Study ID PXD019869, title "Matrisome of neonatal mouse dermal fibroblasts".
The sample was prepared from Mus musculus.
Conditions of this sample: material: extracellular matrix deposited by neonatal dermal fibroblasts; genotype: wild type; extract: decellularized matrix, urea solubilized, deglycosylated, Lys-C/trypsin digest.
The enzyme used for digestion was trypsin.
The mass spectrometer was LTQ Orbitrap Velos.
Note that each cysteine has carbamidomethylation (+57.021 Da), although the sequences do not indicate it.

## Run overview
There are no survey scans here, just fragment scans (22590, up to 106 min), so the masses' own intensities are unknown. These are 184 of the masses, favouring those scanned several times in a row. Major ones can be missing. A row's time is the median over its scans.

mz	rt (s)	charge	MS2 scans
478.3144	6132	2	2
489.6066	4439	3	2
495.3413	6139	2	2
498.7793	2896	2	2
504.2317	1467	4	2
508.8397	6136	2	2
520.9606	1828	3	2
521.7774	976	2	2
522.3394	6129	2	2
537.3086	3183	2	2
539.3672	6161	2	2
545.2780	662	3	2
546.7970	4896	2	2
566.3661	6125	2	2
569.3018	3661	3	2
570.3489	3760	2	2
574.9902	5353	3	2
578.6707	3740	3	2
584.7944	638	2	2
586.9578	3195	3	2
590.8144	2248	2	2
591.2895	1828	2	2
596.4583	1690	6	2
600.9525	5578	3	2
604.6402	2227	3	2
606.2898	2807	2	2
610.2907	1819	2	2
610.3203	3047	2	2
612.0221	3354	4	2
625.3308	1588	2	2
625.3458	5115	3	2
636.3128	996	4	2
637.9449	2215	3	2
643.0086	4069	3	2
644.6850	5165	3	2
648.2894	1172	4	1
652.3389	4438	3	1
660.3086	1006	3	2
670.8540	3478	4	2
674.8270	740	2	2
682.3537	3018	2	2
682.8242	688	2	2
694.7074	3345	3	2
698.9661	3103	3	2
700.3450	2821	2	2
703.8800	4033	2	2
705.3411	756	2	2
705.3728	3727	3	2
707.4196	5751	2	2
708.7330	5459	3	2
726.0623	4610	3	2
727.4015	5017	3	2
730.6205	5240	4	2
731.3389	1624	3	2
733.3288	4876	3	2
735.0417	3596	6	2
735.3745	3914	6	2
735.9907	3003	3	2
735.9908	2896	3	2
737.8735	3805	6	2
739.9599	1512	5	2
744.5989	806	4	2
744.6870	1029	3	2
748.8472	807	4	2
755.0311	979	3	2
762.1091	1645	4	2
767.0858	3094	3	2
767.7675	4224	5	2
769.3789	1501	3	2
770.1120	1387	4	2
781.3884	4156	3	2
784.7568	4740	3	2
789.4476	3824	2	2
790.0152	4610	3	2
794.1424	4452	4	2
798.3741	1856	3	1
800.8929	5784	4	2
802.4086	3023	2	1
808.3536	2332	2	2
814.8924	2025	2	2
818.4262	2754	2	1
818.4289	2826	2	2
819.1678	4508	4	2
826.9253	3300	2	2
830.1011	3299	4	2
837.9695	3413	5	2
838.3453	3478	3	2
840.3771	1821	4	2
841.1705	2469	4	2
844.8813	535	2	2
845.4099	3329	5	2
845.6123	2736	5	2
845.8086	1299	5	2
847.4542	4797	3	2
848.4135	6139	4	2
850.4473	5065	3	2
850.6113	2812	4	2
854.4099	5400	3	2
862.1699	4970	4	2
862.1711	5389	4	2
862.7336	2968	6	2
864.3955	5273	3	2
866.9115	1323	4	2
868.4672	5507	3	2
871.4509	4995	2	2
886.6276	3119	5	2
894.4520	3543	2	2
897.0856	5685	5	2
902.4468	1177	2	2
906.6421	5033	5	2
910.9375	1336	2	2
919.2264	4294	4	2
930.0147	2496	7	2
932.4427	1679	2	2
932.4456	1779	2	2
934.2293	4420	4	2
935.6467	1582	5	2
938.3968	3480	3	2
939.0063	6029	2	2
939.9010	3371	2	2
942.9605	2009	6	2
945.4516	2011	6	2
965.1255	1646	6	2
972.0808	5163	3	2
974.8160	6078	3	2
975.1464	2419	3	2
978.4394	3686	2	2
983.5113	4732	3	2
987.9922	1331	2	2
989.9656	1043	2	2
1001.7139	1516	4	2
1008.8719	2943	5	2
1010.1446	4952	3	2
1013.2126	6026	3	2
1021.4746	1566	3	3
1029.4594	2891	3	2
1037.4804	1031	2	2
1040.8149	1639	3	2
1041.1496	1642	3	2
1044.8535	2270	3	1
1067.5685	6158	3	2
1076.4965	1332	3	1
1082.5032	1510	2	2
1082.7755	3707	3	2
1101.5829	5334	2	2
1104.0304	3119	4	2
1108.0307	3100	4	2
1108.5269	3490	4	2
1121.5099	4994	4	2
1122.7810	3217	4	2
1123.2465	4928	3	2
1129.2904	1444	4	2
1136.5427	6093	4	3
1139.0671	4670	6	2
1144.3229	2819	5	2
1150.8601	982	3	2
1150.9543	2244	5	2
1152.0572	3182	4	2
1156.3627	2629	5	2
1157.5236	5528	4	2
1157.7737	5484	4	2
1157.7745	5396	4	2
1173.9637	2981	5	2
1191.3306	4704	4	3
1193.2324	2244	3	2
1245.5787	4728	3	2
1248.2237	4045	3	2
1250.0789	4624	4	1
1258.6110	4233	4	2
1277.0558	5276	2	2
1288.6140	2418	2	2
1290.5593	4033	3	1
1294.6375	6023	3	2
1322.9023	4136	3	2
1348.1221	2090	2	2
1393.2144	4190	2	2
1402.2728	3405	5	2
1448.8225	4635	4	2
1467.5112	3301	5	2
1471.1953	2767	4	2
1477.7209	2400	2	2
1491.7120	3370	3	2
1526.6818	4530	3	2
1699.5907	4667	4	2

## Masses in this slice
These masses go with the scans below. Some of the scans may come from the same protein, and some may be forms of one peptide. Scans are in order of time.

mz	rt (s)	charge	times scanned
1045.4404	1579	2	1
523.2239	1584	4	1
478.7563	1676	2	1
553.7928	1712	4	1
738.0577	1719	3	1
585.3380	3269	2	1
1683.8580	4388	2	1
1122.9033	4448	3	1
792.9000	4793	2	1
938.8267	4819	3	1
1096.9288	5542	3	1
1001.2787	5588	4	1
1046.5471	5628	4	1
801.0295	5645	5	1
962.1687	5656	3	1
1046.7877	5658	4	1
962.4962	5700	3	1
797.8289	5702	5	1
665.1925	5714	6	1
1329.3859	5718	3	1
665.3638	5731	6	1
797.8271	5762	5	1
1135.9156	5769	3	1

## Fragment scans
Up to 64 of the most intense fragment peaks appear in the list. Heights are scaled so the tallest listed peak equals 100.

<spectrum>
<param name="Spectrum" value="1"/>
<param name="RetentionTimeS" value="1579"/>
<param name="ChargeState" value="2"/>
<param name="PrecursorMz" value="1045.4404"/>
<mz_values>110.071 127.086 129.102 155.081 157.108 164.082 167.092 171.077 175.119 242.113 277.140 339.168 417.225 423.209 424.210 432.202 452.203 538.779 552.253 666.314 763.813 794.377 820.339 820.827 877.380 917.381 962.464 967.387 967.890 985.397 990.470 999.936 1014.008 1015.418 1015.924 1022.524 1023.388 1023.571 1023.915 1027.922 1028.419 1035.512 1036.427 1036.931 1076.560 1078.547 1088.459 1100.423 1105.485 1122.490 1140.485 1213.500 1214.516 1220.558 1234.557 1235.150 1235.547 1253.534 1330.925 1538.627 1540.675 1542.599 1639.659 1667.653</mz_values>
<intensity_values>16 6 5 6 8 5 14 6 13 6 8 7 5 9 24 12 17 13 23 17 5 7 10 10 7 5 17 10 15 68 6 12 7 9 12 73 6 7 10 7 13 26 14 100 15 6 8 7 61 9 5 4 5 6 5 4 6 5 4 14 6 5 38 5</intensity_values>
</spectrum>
First choice: RHEEGHMLN(deam)CTCFGQGR [0.99]
Source protein: Fibronectin (Fn1, P11276)
Assigned peaks: prec-NH3++ 1036.931; y8+ 985.397; b9+ 1105.485; b4+ 552.253; a8+ 962.464; H immonium 110.071; y16++ M+1 967.890; y13+ 1538.627; prec-H2O++ 1036.427; y1+ 175.119; y16++ 967.387; b3+ 423.209; y1-H2O+ 157.108; b2-NH3+ 277.140; b9-NH3+ 1088.459; b7+ 877.380; y9+ 1100.423; b8+ 990.470; y4+ 417.225; b12++ 763.813; y14+ 1667.653; y10+ 1213.500

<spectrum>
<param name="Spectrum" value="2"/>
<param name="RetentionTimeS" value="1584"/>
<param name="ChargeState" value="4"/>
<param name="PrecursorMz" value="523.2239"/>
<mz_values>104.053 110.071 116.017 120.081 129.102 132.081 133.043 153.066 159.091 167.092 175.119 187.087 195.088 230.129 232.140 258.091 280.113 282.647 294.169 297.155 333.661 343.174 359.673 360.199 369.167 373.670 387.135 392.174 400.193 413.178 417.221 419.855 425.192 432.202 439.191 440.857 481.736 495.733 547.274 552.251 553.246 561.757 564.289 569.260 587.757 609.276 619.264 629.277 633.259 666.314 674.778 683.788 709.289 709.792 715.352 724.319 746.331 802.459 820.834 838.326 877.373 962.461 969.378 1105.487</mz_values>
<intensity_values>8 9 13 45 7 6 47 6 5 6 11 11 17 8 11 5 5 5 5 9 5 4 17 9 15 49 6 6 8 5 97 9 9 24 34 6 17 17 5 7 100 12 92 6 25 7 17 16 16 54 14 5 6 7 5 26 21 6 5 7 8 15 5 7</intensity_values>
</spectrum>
Same neutral mass as scan 1, in a different charge state and at about the same time. The peaks in common include scan 1's b4+, b7+, b9+, y1+ and y4+.
First choice: RHEEGHMLN(deam)CTCFGQGR [0.99]
Source protein: Fibronectin (Fn1, P11276)
Assigned peaks: b9++ 553.246; y4+ 417.221; y5+ 564.289; b6++ 373.670; C(cam) immonium 133.043; F immonium 120.081; b7++ 439.191; y6+ 724.319; b6+ 746.331; int GH 195.088; b8++ 495.733; b10++ 633.259; b9+++ 369.167; b11-H2O++ 674.778; y2+ 232.140; y1+ 175.119; y3+ 360.199; H immonium 110.071; y4-NH3+ 400.193; M immonium 104.053; b7+ 877.373; b5+ 609.276; b9+ 1105.487; b4+ 552.251; int GH-CO 167.092; b11++ 683.788; b2+ 294.169; y5++ 282.647; y3-NH3+ 343.174

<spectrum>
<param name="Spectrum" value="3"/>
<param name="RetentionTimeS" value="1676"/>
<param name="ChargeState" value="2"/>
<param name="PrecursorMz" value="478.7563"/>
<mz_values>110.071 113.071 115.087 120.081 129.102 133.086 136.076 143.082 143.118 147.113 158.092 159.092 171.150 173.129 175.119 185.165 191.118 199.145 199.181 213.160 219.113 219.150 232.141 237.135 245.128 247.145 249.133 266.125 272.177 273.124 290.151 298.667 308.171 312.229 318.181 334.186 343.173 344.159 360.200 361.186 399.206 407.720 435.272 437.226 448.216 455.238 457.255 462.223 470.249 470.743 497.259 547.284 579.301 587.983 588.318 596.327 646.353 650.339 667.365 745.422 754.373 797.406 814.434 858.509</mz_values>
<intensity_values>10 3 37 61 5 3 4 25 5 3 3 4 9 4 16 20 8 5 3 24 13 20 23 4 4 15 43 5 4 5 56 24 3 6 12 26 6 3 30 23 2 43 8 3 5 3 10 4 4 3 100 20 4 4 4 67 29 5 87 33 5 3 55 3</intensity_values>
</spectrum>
First choice: (carb)-VFAVHQGR [0.80]
Source protein: Fibronectin (Fn1, P11276), if the peptide is right
Assigned peaks: y4+ 497.259; y6+ 667.365; y5+ 596.327; F immonium 120.081; b2+ 290.151; y7+ 814.434; y7++ 407.720; y4++ 249.133; a1+ 115.087; y3+ 360.200; y6++ 334.186; b1+ 143.082; y5++ 298.667; y2+ 232.141; b3+ 361.186; y1+ 175.119; int FA 219.113; int FAV 318.181; H immonium 110.071; int FA-CO 191.118; int HQ 266.125; y6-NH3+ 650.339; prec-NH3++ 470.249; b5-H2O+ 579.301; int VH 237.135; y7-NH3+ 797.406; int AVH 308.171; y1-NH3+ 158.092; int FAVH 455.238; y7-NH3++ 399.206

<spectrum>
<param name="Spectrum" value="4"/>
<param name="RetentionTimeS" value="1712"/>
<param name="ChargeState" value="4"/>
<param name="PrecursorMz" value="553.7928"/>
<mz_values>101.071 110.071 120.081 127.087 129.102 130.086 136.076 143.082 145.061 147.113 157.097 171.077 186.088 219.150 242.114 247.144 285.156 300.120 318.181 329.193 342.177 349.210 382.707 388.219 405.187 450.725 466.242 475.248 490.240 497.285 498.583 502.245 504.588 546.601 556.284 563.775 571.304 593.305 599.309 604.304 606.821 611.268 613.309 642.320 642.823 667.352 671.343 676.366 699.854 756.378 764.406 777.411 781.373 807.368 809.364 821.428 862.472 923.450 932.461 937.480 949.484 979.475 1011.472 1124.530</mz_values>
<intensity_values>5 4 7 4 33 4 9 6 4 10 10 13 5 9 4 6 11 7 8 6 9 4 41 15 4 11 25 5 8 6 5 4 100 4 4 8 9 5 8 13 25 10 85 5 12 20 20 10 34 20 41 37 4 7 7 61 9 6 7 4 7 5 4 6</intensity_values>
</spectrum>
First choice: VFAVHQGRESNPLTAQQTTK [0.99]
Source protein: Fibronectin (Fn1, P11276)
Assigned peaks: b11++ 613.309; y15-NH3++ 821.428; y7+ 777.411; y1-H2O+ 129.102; b11-H2O++ 604.304; y1+ 147.113; y6+ 676.366; a2+ 219.150; b9+++ 342.177; y16+++ 599.309; b3+ 318.181; F immonium 120.081; b2+ 247.144; Q immonium 101.071; y1-NH3+ 130.086; b10++ 556.284; H immonium 110.071; y3+ 349.210

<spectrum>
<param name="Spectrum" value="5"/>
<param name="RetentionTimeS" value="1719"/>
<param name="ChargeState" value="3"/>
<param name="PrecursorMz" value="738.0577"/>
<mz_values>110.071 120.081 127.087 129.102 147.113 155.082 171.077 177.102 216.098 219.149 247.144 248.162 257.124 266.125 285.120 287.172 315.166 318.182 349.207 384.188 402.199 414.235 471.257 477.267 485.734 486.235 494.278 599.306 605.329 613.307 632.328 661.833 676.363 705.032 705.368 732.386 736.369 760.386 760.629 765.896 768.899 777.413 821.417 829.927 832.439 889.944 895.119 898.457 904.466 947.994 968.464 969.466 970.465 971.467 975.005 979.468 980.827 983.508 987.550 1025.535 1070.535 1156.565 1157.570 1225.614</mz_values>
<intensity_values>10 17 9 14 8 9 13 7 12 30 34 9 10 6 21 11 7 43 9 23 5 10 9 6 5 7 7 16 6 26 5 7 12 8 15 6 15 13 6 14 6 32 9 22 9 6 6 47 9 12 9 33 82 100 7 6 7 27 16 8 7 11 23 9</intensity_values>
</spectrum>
Same neutral mass as scan 4, at another charge and at about the same time. The peaks in common include scan 4's b2+, b3+, b11++, y1+, y3+, y6+ and y7+.
First choice: VFAVHQGRESNPLTAQQTTK [0.99]
Source protein: Fibronectin (Fn1, P11276)
Assigned peaks: y16++ 898.457; b3+ 318.182; b2+ 247.144; y7+ 777.413; a2+ 219.149; y18++ 983.508; b11++ 613.307; y15++ 829.927; F immonium 120.081; y9+ 987.550; y19+++ M+1 705.368; y1-H2O+ 129.102; y14++ 765.896; y7-NH3+ 760.386; y6+ 676.363; y17++ 947.994; H immonium 110.071; int LTAQ 414.235; int QQ 257.124; y2+ 248.162; b11+ 1225.614; y3+ 349.207; y15-NH3++ 821.417; y1+ 147.113; y19+++ 705.032; y18-NH3++ 975.005; y9++ 494.278; b12++ 661.833; y16-NH3++ 889.944; prec-NH3+++ 732.386; b14++ 768.899; int HQ 266.125; y4+ 477.267; y5+ 605.329; y17+++ 632.328

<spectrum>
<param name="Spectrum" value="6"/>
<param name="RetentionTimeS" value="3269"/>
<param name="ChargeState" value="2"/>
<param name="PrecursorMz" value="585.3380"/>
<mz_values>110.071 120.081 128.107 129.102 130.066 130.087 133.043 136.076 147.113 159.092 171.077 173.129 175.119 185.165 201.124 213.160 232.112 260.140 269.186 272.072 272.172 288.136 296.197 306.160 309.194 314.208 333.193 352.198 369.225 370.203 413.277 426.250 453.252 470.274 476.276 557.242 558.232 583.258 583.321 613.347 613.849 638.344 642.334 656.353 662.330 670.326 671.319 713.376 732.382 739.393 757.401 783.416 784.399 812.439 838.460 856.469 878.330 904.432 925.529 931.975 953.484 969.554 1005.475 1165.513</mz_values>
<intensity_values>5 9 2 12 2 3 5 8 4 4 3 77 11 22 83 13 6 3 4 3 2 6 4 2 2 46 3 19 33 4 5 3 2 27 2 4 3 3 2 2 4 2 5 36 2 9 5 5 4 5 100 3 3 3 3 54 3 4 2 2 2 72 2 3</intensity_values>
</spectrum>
First choice: TVLVTWTPPR [0.99]
Source protein: Fibronectin (Fn1, P11276)
Assigned peaks: y6+ 757.401; b2+ 201.124; a2+ 173.129; y8+ 969.554; y7+ 856.469; b3+ 314.208; y5+ 656.353; y3+ 369.225; y4+ 470.274; int VL-CO 185.165; y3-NH3+ 352.198; int VL 213.160; y1+ 175.119; int TW 288.136; b4+ 413.277; y6-H2O+ 739.393; b3-H2O+ 296.197; y6-H2O++ 370.203; W immonium 159.092; int TW-CO 260.140; y7-H2O+ 838.460; y2+ 272.172; y8-H2O++ 476.276; y5-H2O+ 638.344

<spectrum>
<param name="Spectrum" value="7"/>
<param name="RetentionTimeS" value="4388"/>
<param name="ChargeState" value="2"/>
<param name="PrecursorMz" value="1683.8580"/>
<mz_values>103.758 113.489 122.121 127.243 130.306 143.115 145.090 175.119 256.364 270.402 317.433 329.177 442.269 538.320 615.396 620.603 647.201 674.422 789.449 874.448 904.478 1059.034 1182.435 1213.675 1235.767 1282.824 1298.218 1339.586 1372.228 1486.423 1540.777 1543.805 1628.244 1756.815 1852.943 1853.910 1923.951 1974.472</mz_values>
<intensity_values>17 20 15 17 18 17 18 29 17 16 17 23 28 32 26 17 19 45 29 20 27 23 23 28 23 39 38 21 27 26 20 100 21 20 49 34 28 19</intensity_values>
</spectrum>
First choice: QSLILSTSQTTAPDAPPDPTVDQVDDTSIVVR [0.90]
Source protein: Fibronectin (Fn1, P11276)
Assigned peaks: y14+ 1543.805; y17+ 1852.943; y6+ 674.422; b5-NH3+ 538.320; y1+ 175.119; y7+ 789.449; b4+ 442.269; y18+ 1923.951; y8+ 904.478

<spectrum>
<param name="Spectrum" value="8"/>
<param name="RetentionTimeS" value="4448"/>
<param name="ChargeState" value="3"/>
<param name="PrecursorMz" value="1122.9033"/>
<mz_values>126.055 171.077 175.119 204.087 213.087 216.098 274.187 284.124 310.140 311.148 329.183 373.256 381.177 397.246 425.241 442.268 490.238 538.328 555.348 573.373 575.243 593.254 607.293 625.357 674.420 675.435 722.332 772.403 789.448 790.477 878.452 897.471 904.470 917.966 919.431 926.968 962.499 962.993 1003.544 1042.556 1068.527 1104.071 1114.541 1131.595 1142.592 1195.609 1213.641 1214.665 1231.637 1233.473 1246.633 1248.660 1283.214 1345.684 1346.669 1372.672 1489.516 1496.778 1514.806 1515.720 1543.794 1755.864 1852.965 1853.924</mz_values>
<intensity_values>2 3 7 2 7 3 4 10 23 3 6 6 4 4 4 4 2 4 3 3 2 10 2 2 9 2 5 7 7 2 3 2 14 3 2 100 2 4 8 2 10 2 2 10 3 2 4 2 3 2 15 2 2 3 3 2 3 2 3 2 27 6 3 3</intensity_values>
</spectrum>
The same neutral mass as scan 7, at another charge. Shared peaks include scan 7's b4+, y1+, y6+, y7+, y8+ and y14+.
First choice: QSLILSTSQTTAPDAPPDPTVDQVDDTSIVVR [0.99]
Source protein: Fibronectin (Fn1, P11276)
Assigned peaks: y17++ 926.968; y14+ 1543.794; int PPD 310.140; y11+ 1246.633; y8+ 904.470; y20++ 1068.527; int PDAPPD 593.254; y10+ 1131.595; int APD 284.124; y6+ 674.420; y9+ 1003.544; int PD 213.087; y7+ 789.448; y14++ 772.403; y1+ 175.119; y3+ 373.256; y16+ 1755.864; b3+ 329.183; b12-H2O+ 1213.641; y2+ 274.187; int PDAP 381.177; b4+ 442.268; y18++ M+1 962.993; b5-NH3+ 538.328; b4-NH3+ 425.241; y17-H2O++ 917.966; b5+ 555.348; b11-H2O+ 1142.592; y5+ 573.373; y16++ 878.452; y12+ 1345.684; b12+ 1231.637; b2+ 216.098; y18++ 962.499; b15-H2O+ 1496.778; b6-NH3+ 625.357; b10-NH3+ 1042.556

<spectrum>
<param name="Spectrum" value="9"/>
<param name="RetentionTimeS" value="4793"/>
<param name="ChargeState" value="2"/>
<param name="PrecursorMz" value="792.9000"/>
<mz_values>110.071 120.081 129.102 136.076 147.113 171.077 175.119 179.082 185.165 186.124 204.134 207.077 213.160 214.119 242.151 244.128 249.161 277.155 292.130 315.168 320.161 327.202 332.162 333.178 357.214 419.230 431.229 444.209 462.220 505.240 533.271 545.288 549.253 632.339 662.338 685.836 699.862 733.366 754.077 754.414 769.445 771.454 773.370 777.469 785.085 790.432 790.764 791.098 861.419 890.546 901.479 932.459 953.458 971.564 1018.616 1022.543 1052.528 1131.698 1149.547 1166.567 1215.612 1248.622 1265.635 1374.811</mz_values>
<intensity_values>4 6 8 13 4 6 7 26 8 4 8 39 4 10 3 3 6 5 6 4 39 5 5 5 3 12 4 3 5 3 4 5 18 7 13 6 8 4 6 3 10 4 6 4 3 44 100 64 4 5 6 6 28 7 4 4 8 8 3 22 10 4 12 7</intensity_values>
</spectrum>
First choice: (carb)-YIVNVYQISEEGK [0.90]
Source protein: Fibronectin (Fn1, P11276)
Assigned peaks: b2+ 320.161; b1+ 207.077; y8+ 953.458; a1+ 179.082; y10+ 1166.567; y5+ 549.253; Y immonium 136.076; y6+ 662.338; b3+ 419.230; y11+ 1265.635; int VN 214.119; y1-H2O+ 129.102; y9+ 1052.528; y2+ 204.134; int IV-CO 185.165; b5+ 632.339; int YQ 292.130; y7-NH3+ 773.370; int IVN 327.202; y3+ 333.178; y4+ 462.220; b4+ 533.271; y3-H2O+ 315.168; y2-H2O+ 186.124; int IV 213.160; y11-NH3+ 1248.622; y1+ 147.113; int QI 242.151; int NVYQ 505.240; y10-NH3+ 1149.547; y4-H2O+ 444.209

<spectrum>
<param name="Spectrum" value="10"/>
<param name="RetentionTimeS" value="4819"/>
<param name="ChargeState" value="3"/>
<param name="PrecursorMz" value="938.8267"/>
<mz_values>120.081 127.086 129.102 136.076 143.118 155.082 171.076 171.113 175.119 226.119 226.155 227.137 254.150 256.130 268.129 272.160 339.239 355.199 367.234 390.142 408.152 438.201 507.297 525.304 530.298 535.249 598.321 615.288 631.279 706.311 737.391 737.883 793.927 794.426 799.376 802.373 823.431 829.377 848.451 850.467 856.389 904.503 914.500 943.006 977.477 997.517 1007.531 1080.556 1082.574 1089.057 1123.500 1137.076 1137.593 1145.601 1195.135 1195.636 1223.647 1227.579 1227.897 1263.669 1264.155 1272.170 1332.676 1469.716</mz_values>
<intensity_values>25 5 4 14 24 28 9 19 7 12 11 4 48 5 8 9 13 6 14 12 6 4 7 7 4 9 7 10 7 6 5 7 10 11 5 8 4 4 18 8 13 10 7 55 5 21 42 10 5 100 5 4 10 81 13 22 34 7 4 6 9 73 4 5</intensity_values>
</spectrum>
First choice: GLTPGVIYEGQLISIQQYGHREVTR [0.90]
Source protein: Fibronectin (Fn1, P11276)
Assigned peaks: y18++ 1089.057; y22++ 1272.170; y16++ 943.006; b3-H2O+ 254.150; y17++ 1007.531; y21++ 1223.647; int PG 155.082; a2+ 143.118; y20++ M+1 1195.636; b2+ 171.113; y22+++ 848.451; Y immonium 136.076; int PGVI 367.234; y20++ 1195.135; y13++ M+1 794.426; y18-NH3++ 1080.556; y13++ 793.927; b3+ 272.160; y14++ 850.467; b6-H2O+ 507.297; y1+ 175.119; y15++ 914.500; b6+ 525.304; y22-NH3++ 1263.669; int TPGV 355.199; int TPG 256.130; int PG-CO 127.086; y12++ 737.391; int PGVIY 530.298; y19-NH3++ 1137.076

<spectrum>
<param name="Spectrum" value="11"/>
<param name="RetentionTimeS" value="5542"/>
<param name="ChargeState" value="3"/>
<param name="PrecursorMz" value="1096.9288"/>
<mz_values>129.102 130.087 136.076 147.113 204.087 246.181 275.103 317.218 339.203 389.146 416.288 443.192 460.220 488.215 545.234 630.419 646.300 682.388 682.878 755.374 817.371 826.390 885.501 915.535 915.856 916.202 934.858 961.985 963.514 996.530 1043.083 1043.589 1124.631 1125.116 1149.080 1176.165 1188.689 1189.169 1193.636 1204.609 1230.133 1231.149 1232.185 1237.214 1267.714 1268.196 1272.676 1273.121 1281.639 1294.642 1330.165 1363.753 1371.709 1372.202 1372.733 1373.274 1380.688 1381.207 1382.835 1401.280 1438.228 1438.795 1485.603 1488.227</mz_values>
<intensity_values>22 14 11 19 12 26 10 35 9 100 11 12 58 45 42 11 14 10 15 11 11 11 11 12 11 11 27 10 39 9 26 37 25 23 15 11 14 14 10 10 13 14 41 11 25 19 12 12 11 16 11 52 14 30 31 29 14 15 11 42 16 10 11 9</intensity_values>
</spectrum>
First choice: (pyro)-QYNVGPLASKYPLRNLQPGSEYTVTLVAVK [0.99]
Source protein: Fibronectin (Fn1, P11276)
Assigned peaks: b3+ 389.146; a4+ 460.220; y13+ 1363.753; b4+ 488.215; y26++ 1401.280; b5+ 545.234; y22++ 1232.185; b17++ 963.514; y19++ M+1 1043.589; y3+ 317.218; b25-NH3++ 1372.202; y19++ 1043.083; y2+ 246.181; y23++ 1267.714; y20++ 1124.631; y1-H2O+ 129.102; y1+ 147.113; b25++ 1380.688; b25-H2O++ 1371.709; y21++ 1188.689; y1-NH3+ 130.087; b22++ 1230.133; y6+ 630.419; Y immonium 136.076; b7+ 755.374; y4+ 416.288; b24++ 1330.165; b11+ 1204.609; y13++ 682.388; b2+ 275.103; int LQP 339.203

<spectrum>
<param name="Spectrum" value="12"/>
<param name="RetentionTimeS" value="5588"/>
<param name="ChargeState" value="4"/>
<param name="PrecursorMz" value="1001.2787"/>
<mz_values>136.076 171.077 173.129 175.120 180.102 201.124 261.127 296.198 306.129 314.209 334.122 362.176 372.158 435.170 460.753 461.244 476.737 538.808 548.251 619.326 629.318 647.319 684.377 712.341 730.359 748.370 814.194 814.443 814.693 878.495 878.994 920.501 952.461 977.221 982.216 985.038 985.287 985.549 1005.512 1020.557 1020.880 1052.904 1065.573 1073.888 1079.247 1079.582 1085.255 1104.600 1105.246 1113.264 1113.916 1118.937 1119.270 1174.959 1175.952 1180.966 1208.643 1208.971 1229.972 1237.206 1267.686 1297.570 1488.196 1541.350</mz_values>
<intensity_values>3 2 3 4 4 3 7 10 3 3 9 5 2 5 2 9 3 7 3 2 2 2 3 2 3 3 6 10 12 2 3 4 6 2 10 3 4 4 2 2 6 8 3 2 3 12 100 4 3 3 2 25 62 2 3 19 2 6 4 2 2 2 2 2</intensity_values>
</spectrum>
First choice: VTIM(ox)WTPPDSVVSGYRVEVLPVSLPGEHGQRLPVNR picked at isotope +1 [0.25]; else VTIM(ox)WTPPDSVVSGYRVEVLPVSLPGEHGQRLPVN(deam)R [0.05]
Source protein: Fibronectin (Fn1, P11276), if the peptide is right
Assigned peaks (first sequence): y30+++ 1085.255; y31+++ M+1 1119.270; y31+++ 1118.937; y32+++ 1180.966; y27+++ 982.216; b3-H2O+ 296.198; int M(ox)W 334.122; b4+ 461.244; y29+++ 1052.904; int IM(ox) 261.127; y9++ 538.808; int M(ox)WT 435.170; int TIM(ox) 362.176; prec-CH4SO++++ M+1 985.287; y33+++ 1229.972; y1+ 175.120; Y immonium 136.076; b6-H2O+ 730.359; b3+ 314.209; b2+ 201.124; b6-CH4SO+ 684.377; b6+ 748.370; int M(ox)W-CO 306.129; prec-CH4SO++++ 985.038; y16++ M+1 878.994; a2+ 173.129; y28+++ 1020.557; y16++ 878.495; a5+ 619.326; b5+ 647.319; b5-H2O+ 629.318

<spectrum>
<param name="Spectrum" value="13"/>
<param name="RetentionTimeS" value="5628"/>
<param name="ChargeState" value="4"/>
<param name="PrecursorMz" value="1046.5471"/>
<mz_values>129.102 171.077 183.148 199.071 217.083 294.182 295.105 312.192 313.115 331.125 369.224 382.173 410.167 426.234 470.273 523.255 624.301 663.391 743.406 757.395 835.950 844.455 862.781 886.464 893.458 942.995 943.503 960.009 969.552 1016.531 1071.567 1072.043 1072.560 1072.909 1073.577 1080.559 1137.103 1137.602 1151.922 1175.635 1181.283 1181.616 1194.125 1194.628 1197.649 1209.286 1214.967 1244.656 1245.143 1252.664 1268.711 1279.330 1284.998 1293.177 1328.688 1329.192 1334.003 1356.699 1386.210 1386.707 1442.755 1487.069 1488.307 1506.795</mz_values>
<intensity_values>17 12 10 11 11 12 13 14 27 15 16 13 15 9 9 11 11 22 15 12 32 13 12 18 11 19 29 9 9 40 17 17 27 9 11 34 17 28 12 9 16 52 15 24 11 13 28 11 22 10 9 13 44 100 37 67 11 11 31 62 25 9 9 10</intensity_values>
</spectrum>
Compared with scan 6, this peptide measures about 3013.50 Da heavier. The peaks in common include that scan's y3+, y4+, y6+ and y8+.
First choice: ESNPLTAQQTTKLDAPTNLQFVN(deam)ETDRTVLVTWTPPR [0.98]
Source protein: Fibronectin (Fn1, P11276)
Assigned peaks: y22++ 1293.177; y23++ M+1 1329.192; y24++ M+1 1386.707; y31+++ M+1 1181.616; y34+++ 1284.998; y17++ 1016.531; y23++ 1328.688; y18++ 1080.559; y14++ 835.950; y24++ 1386.210; y16++ M+1 943.503; y19++ M+1 1137.602; y32+++ 1214.967; b3-H2O+ 313.115; y25++ 1442.755; y20++ M+1 1194.628; y11++ 663.391; y16++ 942.995; y19++ 1137.103; y18-NH3++ 1072.043; y31+++ 1181.283; y3+ 369.224; b4-H2O+ 410.167; y20++ 1194.125; b3+ 331.125; int PLT 312.192; y6+ 757.395; int PLT-H2O 294.182; b6-H2O+ 624.301; y15++ 893.458; b2+ 217.083; b2-H2O+ 199.071; y21++ 1244.656; b5-H2O+ 523.255; y33+++ 1252.664; y26++ 1506.795; y8+ 969.552; int NPLT 426.234; y4+ 470.273

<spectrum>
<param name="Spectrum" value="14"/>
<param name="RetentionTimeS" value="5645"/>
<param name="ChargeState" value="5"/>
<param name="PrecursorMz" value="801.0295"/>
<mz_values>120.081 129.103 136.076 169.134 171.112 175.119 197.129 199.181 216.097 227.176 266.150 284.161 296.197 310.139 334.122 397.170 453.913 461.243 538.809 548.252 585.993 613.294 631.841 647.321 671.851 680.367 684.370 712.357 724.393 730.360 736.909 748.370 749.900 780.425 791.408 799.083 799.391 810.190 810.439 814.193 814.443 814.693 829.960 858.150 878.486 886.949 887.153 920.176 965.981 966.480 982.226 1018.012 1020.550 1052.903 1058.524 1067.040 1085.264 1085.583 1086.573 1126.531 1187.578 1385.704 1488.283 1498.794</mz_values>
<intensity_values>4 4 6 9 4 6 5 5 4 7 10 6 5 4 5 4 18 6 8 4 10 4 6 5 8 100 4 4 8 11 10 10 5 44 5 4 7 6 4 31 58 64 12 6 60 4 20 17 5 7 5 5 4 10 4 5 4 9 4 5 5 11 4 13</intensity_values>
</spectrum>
First choice: VTIM(ox)WTPPDSVVSGYRVEVLPVSLPGEHGQRLPVNR [0.99]
Source protein: Fibronectin (Fn1, P11276)
Assigned peaks: y12++ 680.367; y16++ 878.486; y14++ 780.425; y24+++ 887.153; y12+++ 453.913; y25+++ 920.176; y15++ 829.960; b6-H2O+ 730.360; y29+++ 1052.903; int PVS-H2O 266.150; y16+++ 585.993; y13++ 736.909; b6+ 748.370; int PV-CO 169.134; y12-NH3++ 671.851; y9++ 538.809; int PVS 284.161; b4+ 461.243; y1+ 175.119; y23+++ 858.150; Y immonium 136.076; y11++ 631.841; b19++ 1067.040; int PV 197.129; int M(ox)W 334.122; b3-H2O+ 296.197; b5+ 647.321; b10-H2O+ 1126.531; b19-NH3++ 1058.524; int PPDS 397.170; int PPD 310.139; int TIM(ox)W 548.252; b6-CH4SO+ 684.370; y28+++ 1020.550; y30+++ 1085.264

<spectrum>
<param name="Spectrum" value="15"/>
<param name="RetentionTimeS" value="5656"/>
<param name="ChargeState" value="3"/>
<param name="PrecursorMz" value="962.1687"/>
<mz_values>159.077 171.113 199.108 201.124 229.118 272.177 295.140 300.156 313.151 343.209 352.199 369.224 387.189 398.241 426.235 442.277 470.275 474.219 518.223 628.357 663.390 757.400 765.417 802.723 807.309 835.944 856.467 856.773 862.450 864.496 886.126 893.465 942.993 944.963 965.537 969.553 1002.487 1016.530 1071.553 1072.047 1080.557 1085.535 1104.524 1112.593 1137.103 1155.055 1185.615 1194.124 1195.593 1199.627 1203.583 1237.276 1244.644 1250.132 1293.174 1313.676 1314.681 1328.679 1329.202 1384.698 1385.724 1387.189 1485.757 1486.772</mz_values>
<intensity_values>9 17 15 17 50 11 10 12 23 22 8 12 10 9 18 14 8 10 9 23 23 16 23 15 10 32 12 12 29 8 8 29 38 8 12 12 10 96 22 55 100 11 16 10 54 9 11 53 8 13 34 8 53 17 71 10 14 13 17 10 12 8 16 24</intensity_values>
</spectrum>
Against scan 13, this peptide measures about 1298.68 Da lighter. Shared peaks include that scan's y16++, y17++, y18++, y19++, y20++, y21++, y22++ and y23++.
First choice: LDAPTNLQFVN(deam)ETDRTVLVTWTPPR [0.98]
Source protein: Fibronectin (Fn1, P11276)
Assigned peaks: y18++ 1080.557; y17++ 1016.530; y22++ 1293.174; y18-NH3++ 1072.047; y19++ 1137.103; y20++ 1194.124; y21++ 1244.644; b2+ 229.118; y16++ 942.993; y14++ 835.944; y22+++ 862.450; y15++ 893.465; int PTN 313.151; y11++ 663.390; y18-H2O++ 1071.553; int PTNL 426.235; a2+ 201.124; b22-NH3++ 1250.132; int PT-CO 171.113; y6+ 757.400; int PT 199.108; y23++ 1328.679; y8+ 969.553; y7+ 856.467; y3+ 369.224; b3+ 300.156; y20-NH3++ 1185.615; y2+ 272.177; int PTN-H2O 295.140; y4+ 470.275; y3-NH3+ 352.199; y23+++ 886.126

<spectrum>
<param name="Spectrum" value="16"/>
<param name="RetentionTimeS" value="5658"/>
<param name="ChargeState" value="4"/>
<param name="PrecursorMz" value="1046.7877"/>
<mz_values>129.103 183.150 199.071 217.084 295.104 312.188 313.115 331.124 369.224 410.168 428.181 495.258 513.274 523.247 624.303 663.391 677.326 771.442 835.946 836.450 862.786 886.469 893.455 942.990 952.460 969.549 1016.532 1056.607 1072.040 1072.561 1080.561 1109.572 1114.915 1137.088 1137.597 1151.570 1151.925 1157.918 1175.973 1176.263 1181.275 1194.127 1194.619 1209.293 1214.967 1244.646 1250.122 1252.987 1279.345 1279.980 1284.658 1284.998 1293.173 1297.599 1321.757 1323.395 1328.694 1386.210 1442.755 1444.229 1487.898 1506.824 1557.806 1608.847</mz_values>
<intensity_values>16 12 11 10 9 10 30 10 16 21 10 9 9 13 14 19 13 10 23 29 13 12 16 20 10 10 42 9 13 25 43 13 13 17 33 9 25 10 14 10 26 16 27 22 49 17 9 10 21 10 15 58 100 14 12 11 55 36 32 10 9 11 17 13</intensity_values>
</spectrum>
First choice: ESNPLTAQQTTKLDAPTNLQFVN(deam)ETDRTVLVTWTPPR picked at isotope +1 [0.75]
Source protein: Fibronectin (Fn1, P11276), if the peptide is right
Assigned peaks: y22++ 1293.173; y34+++ 1284.998; y23++ 1328.694; y32+++ 1214.967; y18++ 1080.561; y17++ 1016.532; y24++ 1386.210; y19++ M+1 1137.597; y25++ 1442.755; b3-H2O+ 313.115; y14++ M+1 836.450; y20++ M+1 1194.619; y31+++ 1181.275; y14++ 835.946; b4-H2O+ 410.168; y16++ 942.990; y11++ 663.391; y19++ 1137.088; y21++ 1244.646; y3+ 369.224; y15++ 893.455; y20++ 1194.127; y22-NH3++ 1284.658; b6-H2O+ 624.303; y18-NH3++ 1072.040; b5-H2O+ 523.247; y29+++ 1114.915; b2-H2O+ 199.071; b3+ 331.124; y8+ 969.549; b4+ 428.181; b2+ 217.084

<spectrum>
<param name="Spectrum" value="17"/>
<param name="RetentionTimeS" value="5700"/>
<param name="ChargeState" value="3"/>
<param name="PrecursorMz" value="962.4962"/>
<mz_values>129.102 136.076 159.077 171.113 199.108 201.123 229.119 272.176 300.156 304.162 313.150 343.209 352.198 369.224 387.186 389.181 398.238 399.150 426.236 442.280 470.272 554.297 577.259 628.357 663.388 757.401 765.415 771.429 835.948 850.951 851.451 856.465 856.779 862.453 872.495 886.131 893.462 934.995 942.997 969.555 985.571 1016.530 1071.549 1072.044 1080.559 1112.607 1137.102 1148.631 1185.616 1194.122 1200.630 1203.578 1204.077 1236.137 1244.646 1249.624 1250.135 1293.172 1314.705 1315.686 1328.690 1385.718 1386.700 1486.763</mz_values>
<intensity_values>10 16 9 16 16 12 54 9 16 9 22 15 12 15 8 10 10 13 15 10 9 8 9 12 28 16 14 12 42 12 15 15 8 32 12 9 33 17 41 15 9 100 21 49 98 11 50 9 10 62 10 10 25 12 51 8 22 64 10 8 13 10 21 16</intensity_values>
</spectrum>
First choice: LDAPTNLQFVN(deam)ETDRTVLVTWTPPR picked at isotope +1 [0.90]
Source protein: Fibronectin (Fn1, P11276)
Assigned peaks: y17++ 1016.530; y18++ 1080.559; y22++ 1293.172; y20++ 1194.122; b2+ 229.119; y21++ 1244.646; y19++ 1137.102; y18-NH3++ 1072.044; y14++ 835.948; y16++ 942.997; y15++ 893.462; y22+++ 862.453; y11++ 663.388; int PTN 313.150; b22-NH3++ 1250.135; y18-H2O++ 1071.549; y6+ 757.401; int PT 199.108; b3+ 300.156; int PT-CO 171.113; y7+ 856.465; y8+ 969.555; y3+ 369.224; int PTNL 426.236; y23++ 1328.690; y21-NH3++ 1236.137; y3-NH3+ 352.198; y13++ 771.429; a2+ 201.123; y20-NH3++ 1185.616; int TWT 389.181; y2+ 272.176; y23+++ 886.131; y4+ 470.272; int PTNLQ 554.297; b22-H2O++ 1249.624

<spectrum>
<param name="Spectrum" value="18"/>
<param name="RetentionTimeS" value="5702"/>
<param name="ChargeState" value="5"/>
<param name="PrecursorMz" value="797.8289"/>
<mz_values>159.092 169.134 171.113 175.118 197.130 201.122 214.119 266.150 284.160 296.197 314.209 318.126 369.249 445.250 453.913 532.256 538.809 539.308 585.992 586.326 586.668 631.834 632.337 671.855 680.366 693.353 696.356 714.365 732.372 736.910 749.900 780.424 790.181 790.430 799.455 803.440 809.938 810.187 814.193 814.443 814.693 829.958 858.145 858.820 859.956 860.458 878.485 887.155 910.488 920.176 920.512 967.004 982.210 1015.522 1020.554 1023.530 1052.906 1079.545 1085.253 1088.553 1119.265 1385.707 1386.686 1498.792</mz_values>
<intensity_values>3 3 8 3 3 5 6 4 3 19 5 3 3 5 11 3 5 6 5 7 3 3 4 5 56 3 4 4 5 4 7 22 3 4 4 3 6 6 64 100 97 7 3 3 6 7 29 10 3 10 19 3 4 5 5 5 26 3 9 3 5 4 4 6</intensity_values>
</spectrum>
Compared with scan 14, the neutral mass is about 16.00 Da lighter. Recurring here: that scan's y16++, y16+++, y23+++, y24+++, y25+++, y28+++, y29+++ and y30+++. Moved by the same mass: that scan's b4+ to 445.250, b6+ to 732.372.
First choice: VTIMWTPPDSVVSGYRVEVLPVSLPGEHGQRLPVNR [0.99]
Source protein: Fibronectin (Fn1, P11276)
Assigned peaks: y12++ 680.366; y16++ 878.485; y29+++ 1052.906; y14++ 780.424; b3-H2O+ 296.197; y25+++ M+1 920.512; y12+++ 453.913; y25+++ 920.176; y24+++ 887.155; y30+++ 1085.253; y15++ 829.958; y16+++ M+1 586.326; b3+ 314.209; y16+++ 585.992; y28+++ 1020.554; y12-NH3++ 671.855; y9++ 538.809; b6+ 732.372; b2+ 201.122; b4+ 445.250; int PVS-H2O 266.150; y27+++ 982.210; b6-H2O+ 714.365; y13++ 736.910; y11++ M+1 632.337; int PVS 284.160; y23+++ 858.145; int TIMW 532.256; W immonium 159.092; y11++ 631.834; y1+ 175.118

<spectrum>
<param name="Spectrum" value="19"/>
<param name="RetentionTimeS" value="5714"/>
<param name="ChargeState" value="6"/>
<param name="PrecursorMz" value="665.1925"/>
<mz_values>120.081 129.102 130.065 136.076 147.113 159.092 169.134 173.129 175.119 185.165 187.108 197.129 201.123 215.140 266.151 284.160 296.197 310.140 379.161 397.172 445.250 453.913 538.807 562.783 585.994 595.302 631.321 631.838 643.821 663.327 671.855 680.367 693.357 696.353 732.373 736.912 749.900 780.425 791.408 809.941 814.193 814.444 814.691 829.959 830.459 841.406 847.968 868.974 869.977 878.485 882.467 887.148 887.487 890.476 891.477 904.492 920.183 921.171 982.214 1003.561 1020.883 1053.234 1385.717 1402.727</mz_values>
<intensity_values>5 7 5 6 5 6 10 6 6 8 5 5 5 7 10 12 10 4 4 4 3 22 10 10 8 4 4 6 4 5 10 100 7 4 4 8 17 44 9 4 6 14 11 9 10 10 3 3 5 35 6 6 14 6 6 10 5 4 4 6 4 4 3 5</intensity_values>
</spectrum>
First choice: VTIMWTPPDSVVSGYRVEVLPVSLPGEHGQRLPVNR picked at isotope +1 [0.90]
Source protein: Fibronectin (Fn1, P11276)
Assigned peaks: y12++ 680.367; y14++ 780.425; y16++ 878.485; y12+++ 453.913; y24+++ M+1 887.487; int PVS 284.160; b3-H2O+ 296.197; int PVS-H2O 266.151; y15++ M+1 830.459; int PV-CO 169.134; y12-NH3++ 671.855; y9++ 538.807; y15++ 829.959; y16+++ 585.994; y13++ 736.912; int TI 215.140; y11++ 631.838; a2+ 173.129; y24+++ 887.148; Y immonium 136.076; y1+ 175.119; W immonium 159.092; b2+ 201.123; int SV 187.108; y25+++ 920.183; int PV 197.129; y16-NH3++ 869.977; int PPD 310.140; b5+ 631.321; int PPDS 397.172; b6+ 732.373; y27+++ 982.214; b4+ 445.250

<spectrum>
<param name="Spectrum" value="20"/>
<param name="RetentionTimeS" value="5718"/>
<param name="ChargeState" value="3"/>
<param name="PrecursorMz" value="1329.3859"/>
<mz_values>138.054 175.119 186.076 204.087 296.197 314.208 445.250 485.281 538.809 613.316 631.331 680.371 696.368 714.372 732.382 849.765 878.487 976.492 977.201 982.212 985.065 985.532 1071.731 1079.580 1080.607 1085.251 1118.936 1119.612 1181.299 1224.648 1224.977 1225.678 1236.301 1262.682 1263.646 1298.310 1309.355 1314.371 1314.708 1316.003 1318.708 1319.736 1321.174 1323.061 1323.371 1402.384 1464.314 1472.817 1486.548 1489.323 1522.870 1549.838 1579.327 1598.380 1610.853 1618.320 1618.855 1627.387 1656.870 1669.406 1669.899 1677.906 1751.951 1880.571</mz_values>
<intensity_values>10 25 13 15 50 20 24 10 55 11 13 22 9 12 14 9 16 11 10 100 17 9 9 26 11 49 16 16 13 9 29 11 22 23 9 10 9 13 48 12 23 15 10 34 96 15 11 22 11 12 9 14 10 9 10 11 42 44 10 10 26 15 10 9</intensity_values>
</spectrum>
First choice: VTIMWTPPDSVVSGYRVEVLPVSLPGEHGQRLPVNR picked at isotope +1 [0.90]
Source protein: Fibronectin (Fn1, P11276)
Assigned peaks: prec-NH3+++ 1323.371; y9++ 538.809; b3-H2O+ 296.197; y30++ 1627.387; y30-NH3++ 1618.855; prec-H2O+++ 1323.061; y33+++ M+1 1224.977; y31-NH3++ M+1 1669.899; y1+ 175.119; b4+ 445.250; y11+ 1262.682; y13+ 1472.817; y12++ 680.371; b3+ 314.208; y16++ 878.487; y31++ 1677.906; b6+ 732.382; b5+ 631.331; b6-H2O+ 714.372; y27-NH3++ 1464.314; b5-H2O+ 613.316; y31-NH3++ 1669.406; y4+ 485.281; y33+++ 1224.648

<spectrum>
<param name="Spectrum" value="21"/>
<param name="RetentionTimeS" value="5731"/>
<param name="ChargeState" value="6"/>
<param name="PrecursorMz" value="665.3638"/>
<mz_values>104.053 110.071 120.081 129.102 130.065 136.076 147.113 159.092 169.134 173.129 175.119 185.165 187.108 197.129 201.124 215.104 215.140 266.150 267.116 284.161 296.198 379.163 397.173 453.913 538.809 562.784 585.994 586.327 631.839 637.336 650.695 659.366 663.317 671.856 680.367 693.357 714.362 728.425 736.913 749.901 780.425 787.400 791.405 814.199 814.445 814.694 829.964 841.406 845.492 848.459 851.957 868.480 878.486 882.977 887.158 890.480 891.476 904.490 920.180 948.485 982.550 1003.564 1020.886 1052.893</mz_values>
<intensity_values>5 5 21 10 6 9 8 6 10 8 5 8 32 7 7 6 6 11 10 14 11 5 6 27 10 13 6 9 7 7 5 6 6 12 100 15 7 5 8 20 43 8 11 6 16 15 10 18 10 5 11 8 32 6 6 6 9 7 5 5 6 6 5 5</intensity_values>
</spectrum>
First choice: VTIMWTPPDSVVSGYRVEVLPVSLPGEHGQRLPVNR picked at isotope +2 [0.90]
Source protein: Fibronectin (Fn1, P11276)
Assigned peaks: y12++ 680.367; y14++ 780.425; int SV 187.108; y16++ 878.486; y12+++ 453.913; int PVS 284.161; y12-NH3++ 671.856; b3-H2O+ 296.198; int PVS-H2O 266.150; y15++ 829.964; y9++ 538.809; int PV-CO 169.134; y16+++ M+1 586.327; Y immonium 136.076; a2+ 173.129; y13++ 736.913; int PV 197.129; y11++ 631.839; b2+ 201.124; b6-H2O+ 714.362; W immonium 159.092; y24+++ 887.158; int TI 215.140; int PPDS 397.173; y16+++ 585.994; y1+ 175.119; H immonium 110.071; y25+++ 920.180; M immonium 104.053; y29+++ 1052.893

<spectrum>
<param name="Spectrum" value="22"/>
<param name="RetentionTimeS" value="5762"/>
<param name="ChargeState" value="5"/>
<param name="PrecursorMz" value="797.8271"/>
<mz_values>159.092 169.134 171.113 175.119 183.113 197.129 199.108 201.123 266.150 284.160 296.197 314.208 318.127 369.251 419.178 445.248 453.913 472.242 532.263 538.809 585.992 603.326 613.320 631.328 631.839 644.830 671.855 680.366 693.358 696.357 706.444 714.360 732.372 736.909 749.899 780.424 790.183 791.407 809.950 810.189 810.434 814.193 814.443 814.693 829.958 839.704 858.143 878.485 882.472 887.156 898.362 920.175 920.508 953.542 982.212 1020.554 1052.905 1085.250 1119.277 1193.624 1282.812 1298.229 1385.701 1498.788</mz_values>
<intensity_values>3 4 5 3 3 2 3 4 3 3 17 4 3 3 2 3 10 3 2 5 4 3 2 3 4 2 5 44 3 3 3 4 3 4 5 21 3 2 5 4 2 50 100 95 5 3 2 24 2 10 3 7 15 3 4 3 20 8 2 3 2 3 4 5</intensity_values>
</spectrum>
Same precursor as scan 18. Recurring here: scan 18's y16+++, y23+++, y24+++, y25+++, y27+++, y28+++, y29+++ and y30+++.
First choice: VTIMWTPPDSVVSGYRVEVLPVSLPGEHGQRLPVNR [0.99]
Source protein: Fibronectin (Fn1, P11276)
Assigned peaks: y12++ 680.366; y16++ 878.485; y14++ 780.424; y29+++ 1052.905; b3-H2O+ 296.197; y25+++ M+1 920.508; y12+++ 453.913; y24+++ 887.156; y30+++ 1085.250; y25+++ 920.175; y15++ 829.958; y9++ 538.809; y12-NH3++ 671.855; y16+++ 585.992; b3+ 314.208; b2+ 201.123; y13++ 736.909; y27+++ 982.212; b6-H2O+ 714.360; y11++ 631.839; b6+ 732.372; y28+++ 1020.554; b4+ 445.248; int PVS-H2O 266.150; y1+ 175.119; int PVS 284.160; y10++ 603.326; b5+ 631.328; W immonium 159.092; b2-H2O+ 183.113; y23+++ 858.143; int TIMW 532.263; b5-H2O+ 613.320; int MWT 419.178

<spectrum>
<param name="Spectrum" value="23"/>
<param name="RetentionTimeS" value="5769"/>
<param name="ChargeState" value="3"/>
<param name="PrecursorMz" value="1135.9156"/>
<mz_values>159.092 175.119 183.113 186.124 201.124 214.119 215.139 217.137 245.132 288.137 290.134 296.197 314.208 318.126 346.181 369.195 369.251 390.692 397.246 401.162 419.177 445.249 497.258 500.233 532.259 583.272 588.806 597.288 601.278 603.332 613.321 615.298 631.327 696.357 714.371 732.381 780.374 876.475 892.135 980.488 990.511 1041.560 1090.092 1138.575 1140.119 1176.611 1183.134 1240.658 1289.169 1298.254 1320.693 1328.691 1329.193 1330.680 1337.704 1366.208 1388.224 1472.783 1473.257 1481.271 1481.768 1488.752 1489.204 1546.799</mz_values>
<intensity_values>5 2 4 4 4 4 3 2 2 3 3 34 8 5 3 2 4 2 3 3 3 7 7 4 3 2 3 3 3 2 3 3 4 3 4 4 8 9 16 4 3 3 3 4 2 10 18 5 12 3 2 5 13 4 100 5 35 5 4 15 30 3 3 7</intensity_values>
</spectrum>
Relative to scan 22, this peptide measures about 579.37 Da lighter. The peaks in common include that scan's b2+, b3+, b4+, b5+, b6+ and y1+. Moved by the same mass, divided by the ion's charge: that scan's y16++ to 588.806 (y11++ here).
First choice: VTIMWTPPDSVVSGYRVEVLPVSLPGEHGQR [0.90]
Source protein: Fibronectin (Fn1, P11276)
Assigned peaks: y25++ 1337.704; y26++ 1388.224; b3-H2O+ 296.197; y27++ M+1 1481.768; y22++ 1183.134; y27++ 1481.271; y25-NH3++ 1329.193; y24++ 1289.169; y11+ 1176.611; b3+ 314.208; y7+ 780.374; y28++ 1546.799; b4+ 445.249; y4+ 497.258; int MW 318.126; y23++ 1240.658; y25-H2O++ 1328.691; W immonium 159.092; b6+ 732.381; b2+ 201.124; b6-H2O+ 714.371; b2-H2O+ 183.113; b5+ 631.327; y9+ 980.488; int TIMW 532.259; y11++ 588.806; b5-H2O+ 613.321; int LPVS 397.246; int TIM 346.181; int WT 288.137; int MWT-H2O 401.162; int TI 215.139; y20++ 1090.092; int MWT 419.177; int MW-CO 290.134; y1+ 175.119; int IM-CO 217.137; int IM 245.132; y7++ 390.692; a5+ 603.332

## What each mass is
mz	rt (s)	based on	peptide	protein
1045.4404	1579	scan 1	RHEEGHMLN(deam)CTCFGQGR	Fn1
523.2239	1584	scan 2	RHEEGHMLN(deam)CTCFGQGR	Fn1
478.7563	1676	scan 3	(carb)-VFAVHQGR (uncertain)	Fn1, if the peptide is right
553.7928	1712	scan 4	VFAVHQGRESNPLTAQQTTK	Fn1
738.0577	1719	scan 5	VFAVHQGRESNPLTAQQTTK	Fn1
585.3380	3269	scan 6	TVLVTWTPPR	Fn1
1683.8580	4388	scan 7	QSLILSTSQTTAPDAPPDPTVDQVDDTSIVVR	Fn1
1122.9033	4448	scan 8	QSLILSTSQTTAPDAPPDPTVDQVDDTSIVVR	Fn1
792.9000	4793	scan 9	(carb)-YIVNVYQISEEGK	Fn1
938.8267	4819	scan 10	GLTPGVIYEGQLISIQQYGHREVTR	Fn1
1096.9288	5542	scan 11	(pyro)-QYNVGPLASKYPLRNLQPGSEYTVTLVAVK	Fn1
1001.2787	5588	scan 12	VTIM(ox)WTPPDSVVSGYRVEVLPVSLPGEHGQRLPVNR picked at isotope +1 (only a guess)	Fn1, if the peptide is right
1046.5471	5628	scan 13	ESNPLTAQQTTKLDAPTNLQFVN(deam)ETDRTVLVTWTPPR	Fn1
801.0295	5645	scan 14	VTIM(ox)WTPPDSVVSGYRVEVLPVSLPGEHGQRLPVNR	Fn1
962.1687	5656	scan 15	LDAPTNLQFVN(deam)ETDRTVLVTWTPPR	Fn1
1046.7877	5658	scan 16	ESNPLTAQQTTKLDAPTNLQFVN(deam)ETDRTVLVTWTPPR picked at isotope +1 (uncertain)	Fn1, if the peptide is right
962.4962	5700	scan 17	LDAPTNLQFVN(deam)ETDRTVLVTWTPPR picked at isotope +1	Fn1
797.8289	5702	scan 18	VTIMWTPPDSVVSGYRVEVLPVSLPGEHGQRLPVNR	Fn1
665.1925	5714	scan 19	VTIMWTPPDSVVSGYRVEVLPVSLPGEHGQRLPVNR picked at isotope +1	Fn1
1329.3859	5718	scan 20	VTIMWTPPDSVVSGYRVEVLPVSLPGEHGQRLPVNR picked at isotope +1	Fn1
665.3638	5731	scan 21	VTIMWTPPDSVVSGYRVEVLPVSLPGEHGQRLPVNR picked at isotope +2	Fn1
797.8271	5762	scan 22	VTIMWTPPDSVVSGYRVEVLPVSLPGEHGQRLPVNR	Fn1
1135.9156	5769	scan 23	VTIMWTPPDSVVSGYRVEVLPVSLPGEHGQR	Fn1

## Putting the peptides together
- Scans 1, 2, 4, 5, 6, 7, 8, 9, 10, 11, 13, 14, 15, 17, 18, 19, 20, 21, 22 and 23: 11 peptides of Fibronectin (Fn1, P11276). These scans cover residues 534-550, 670-694, 785-829, 922-957, 976-1020 and 1040-1069 of its 2477 residues. Scans 3, 12 and 16 may belong here too.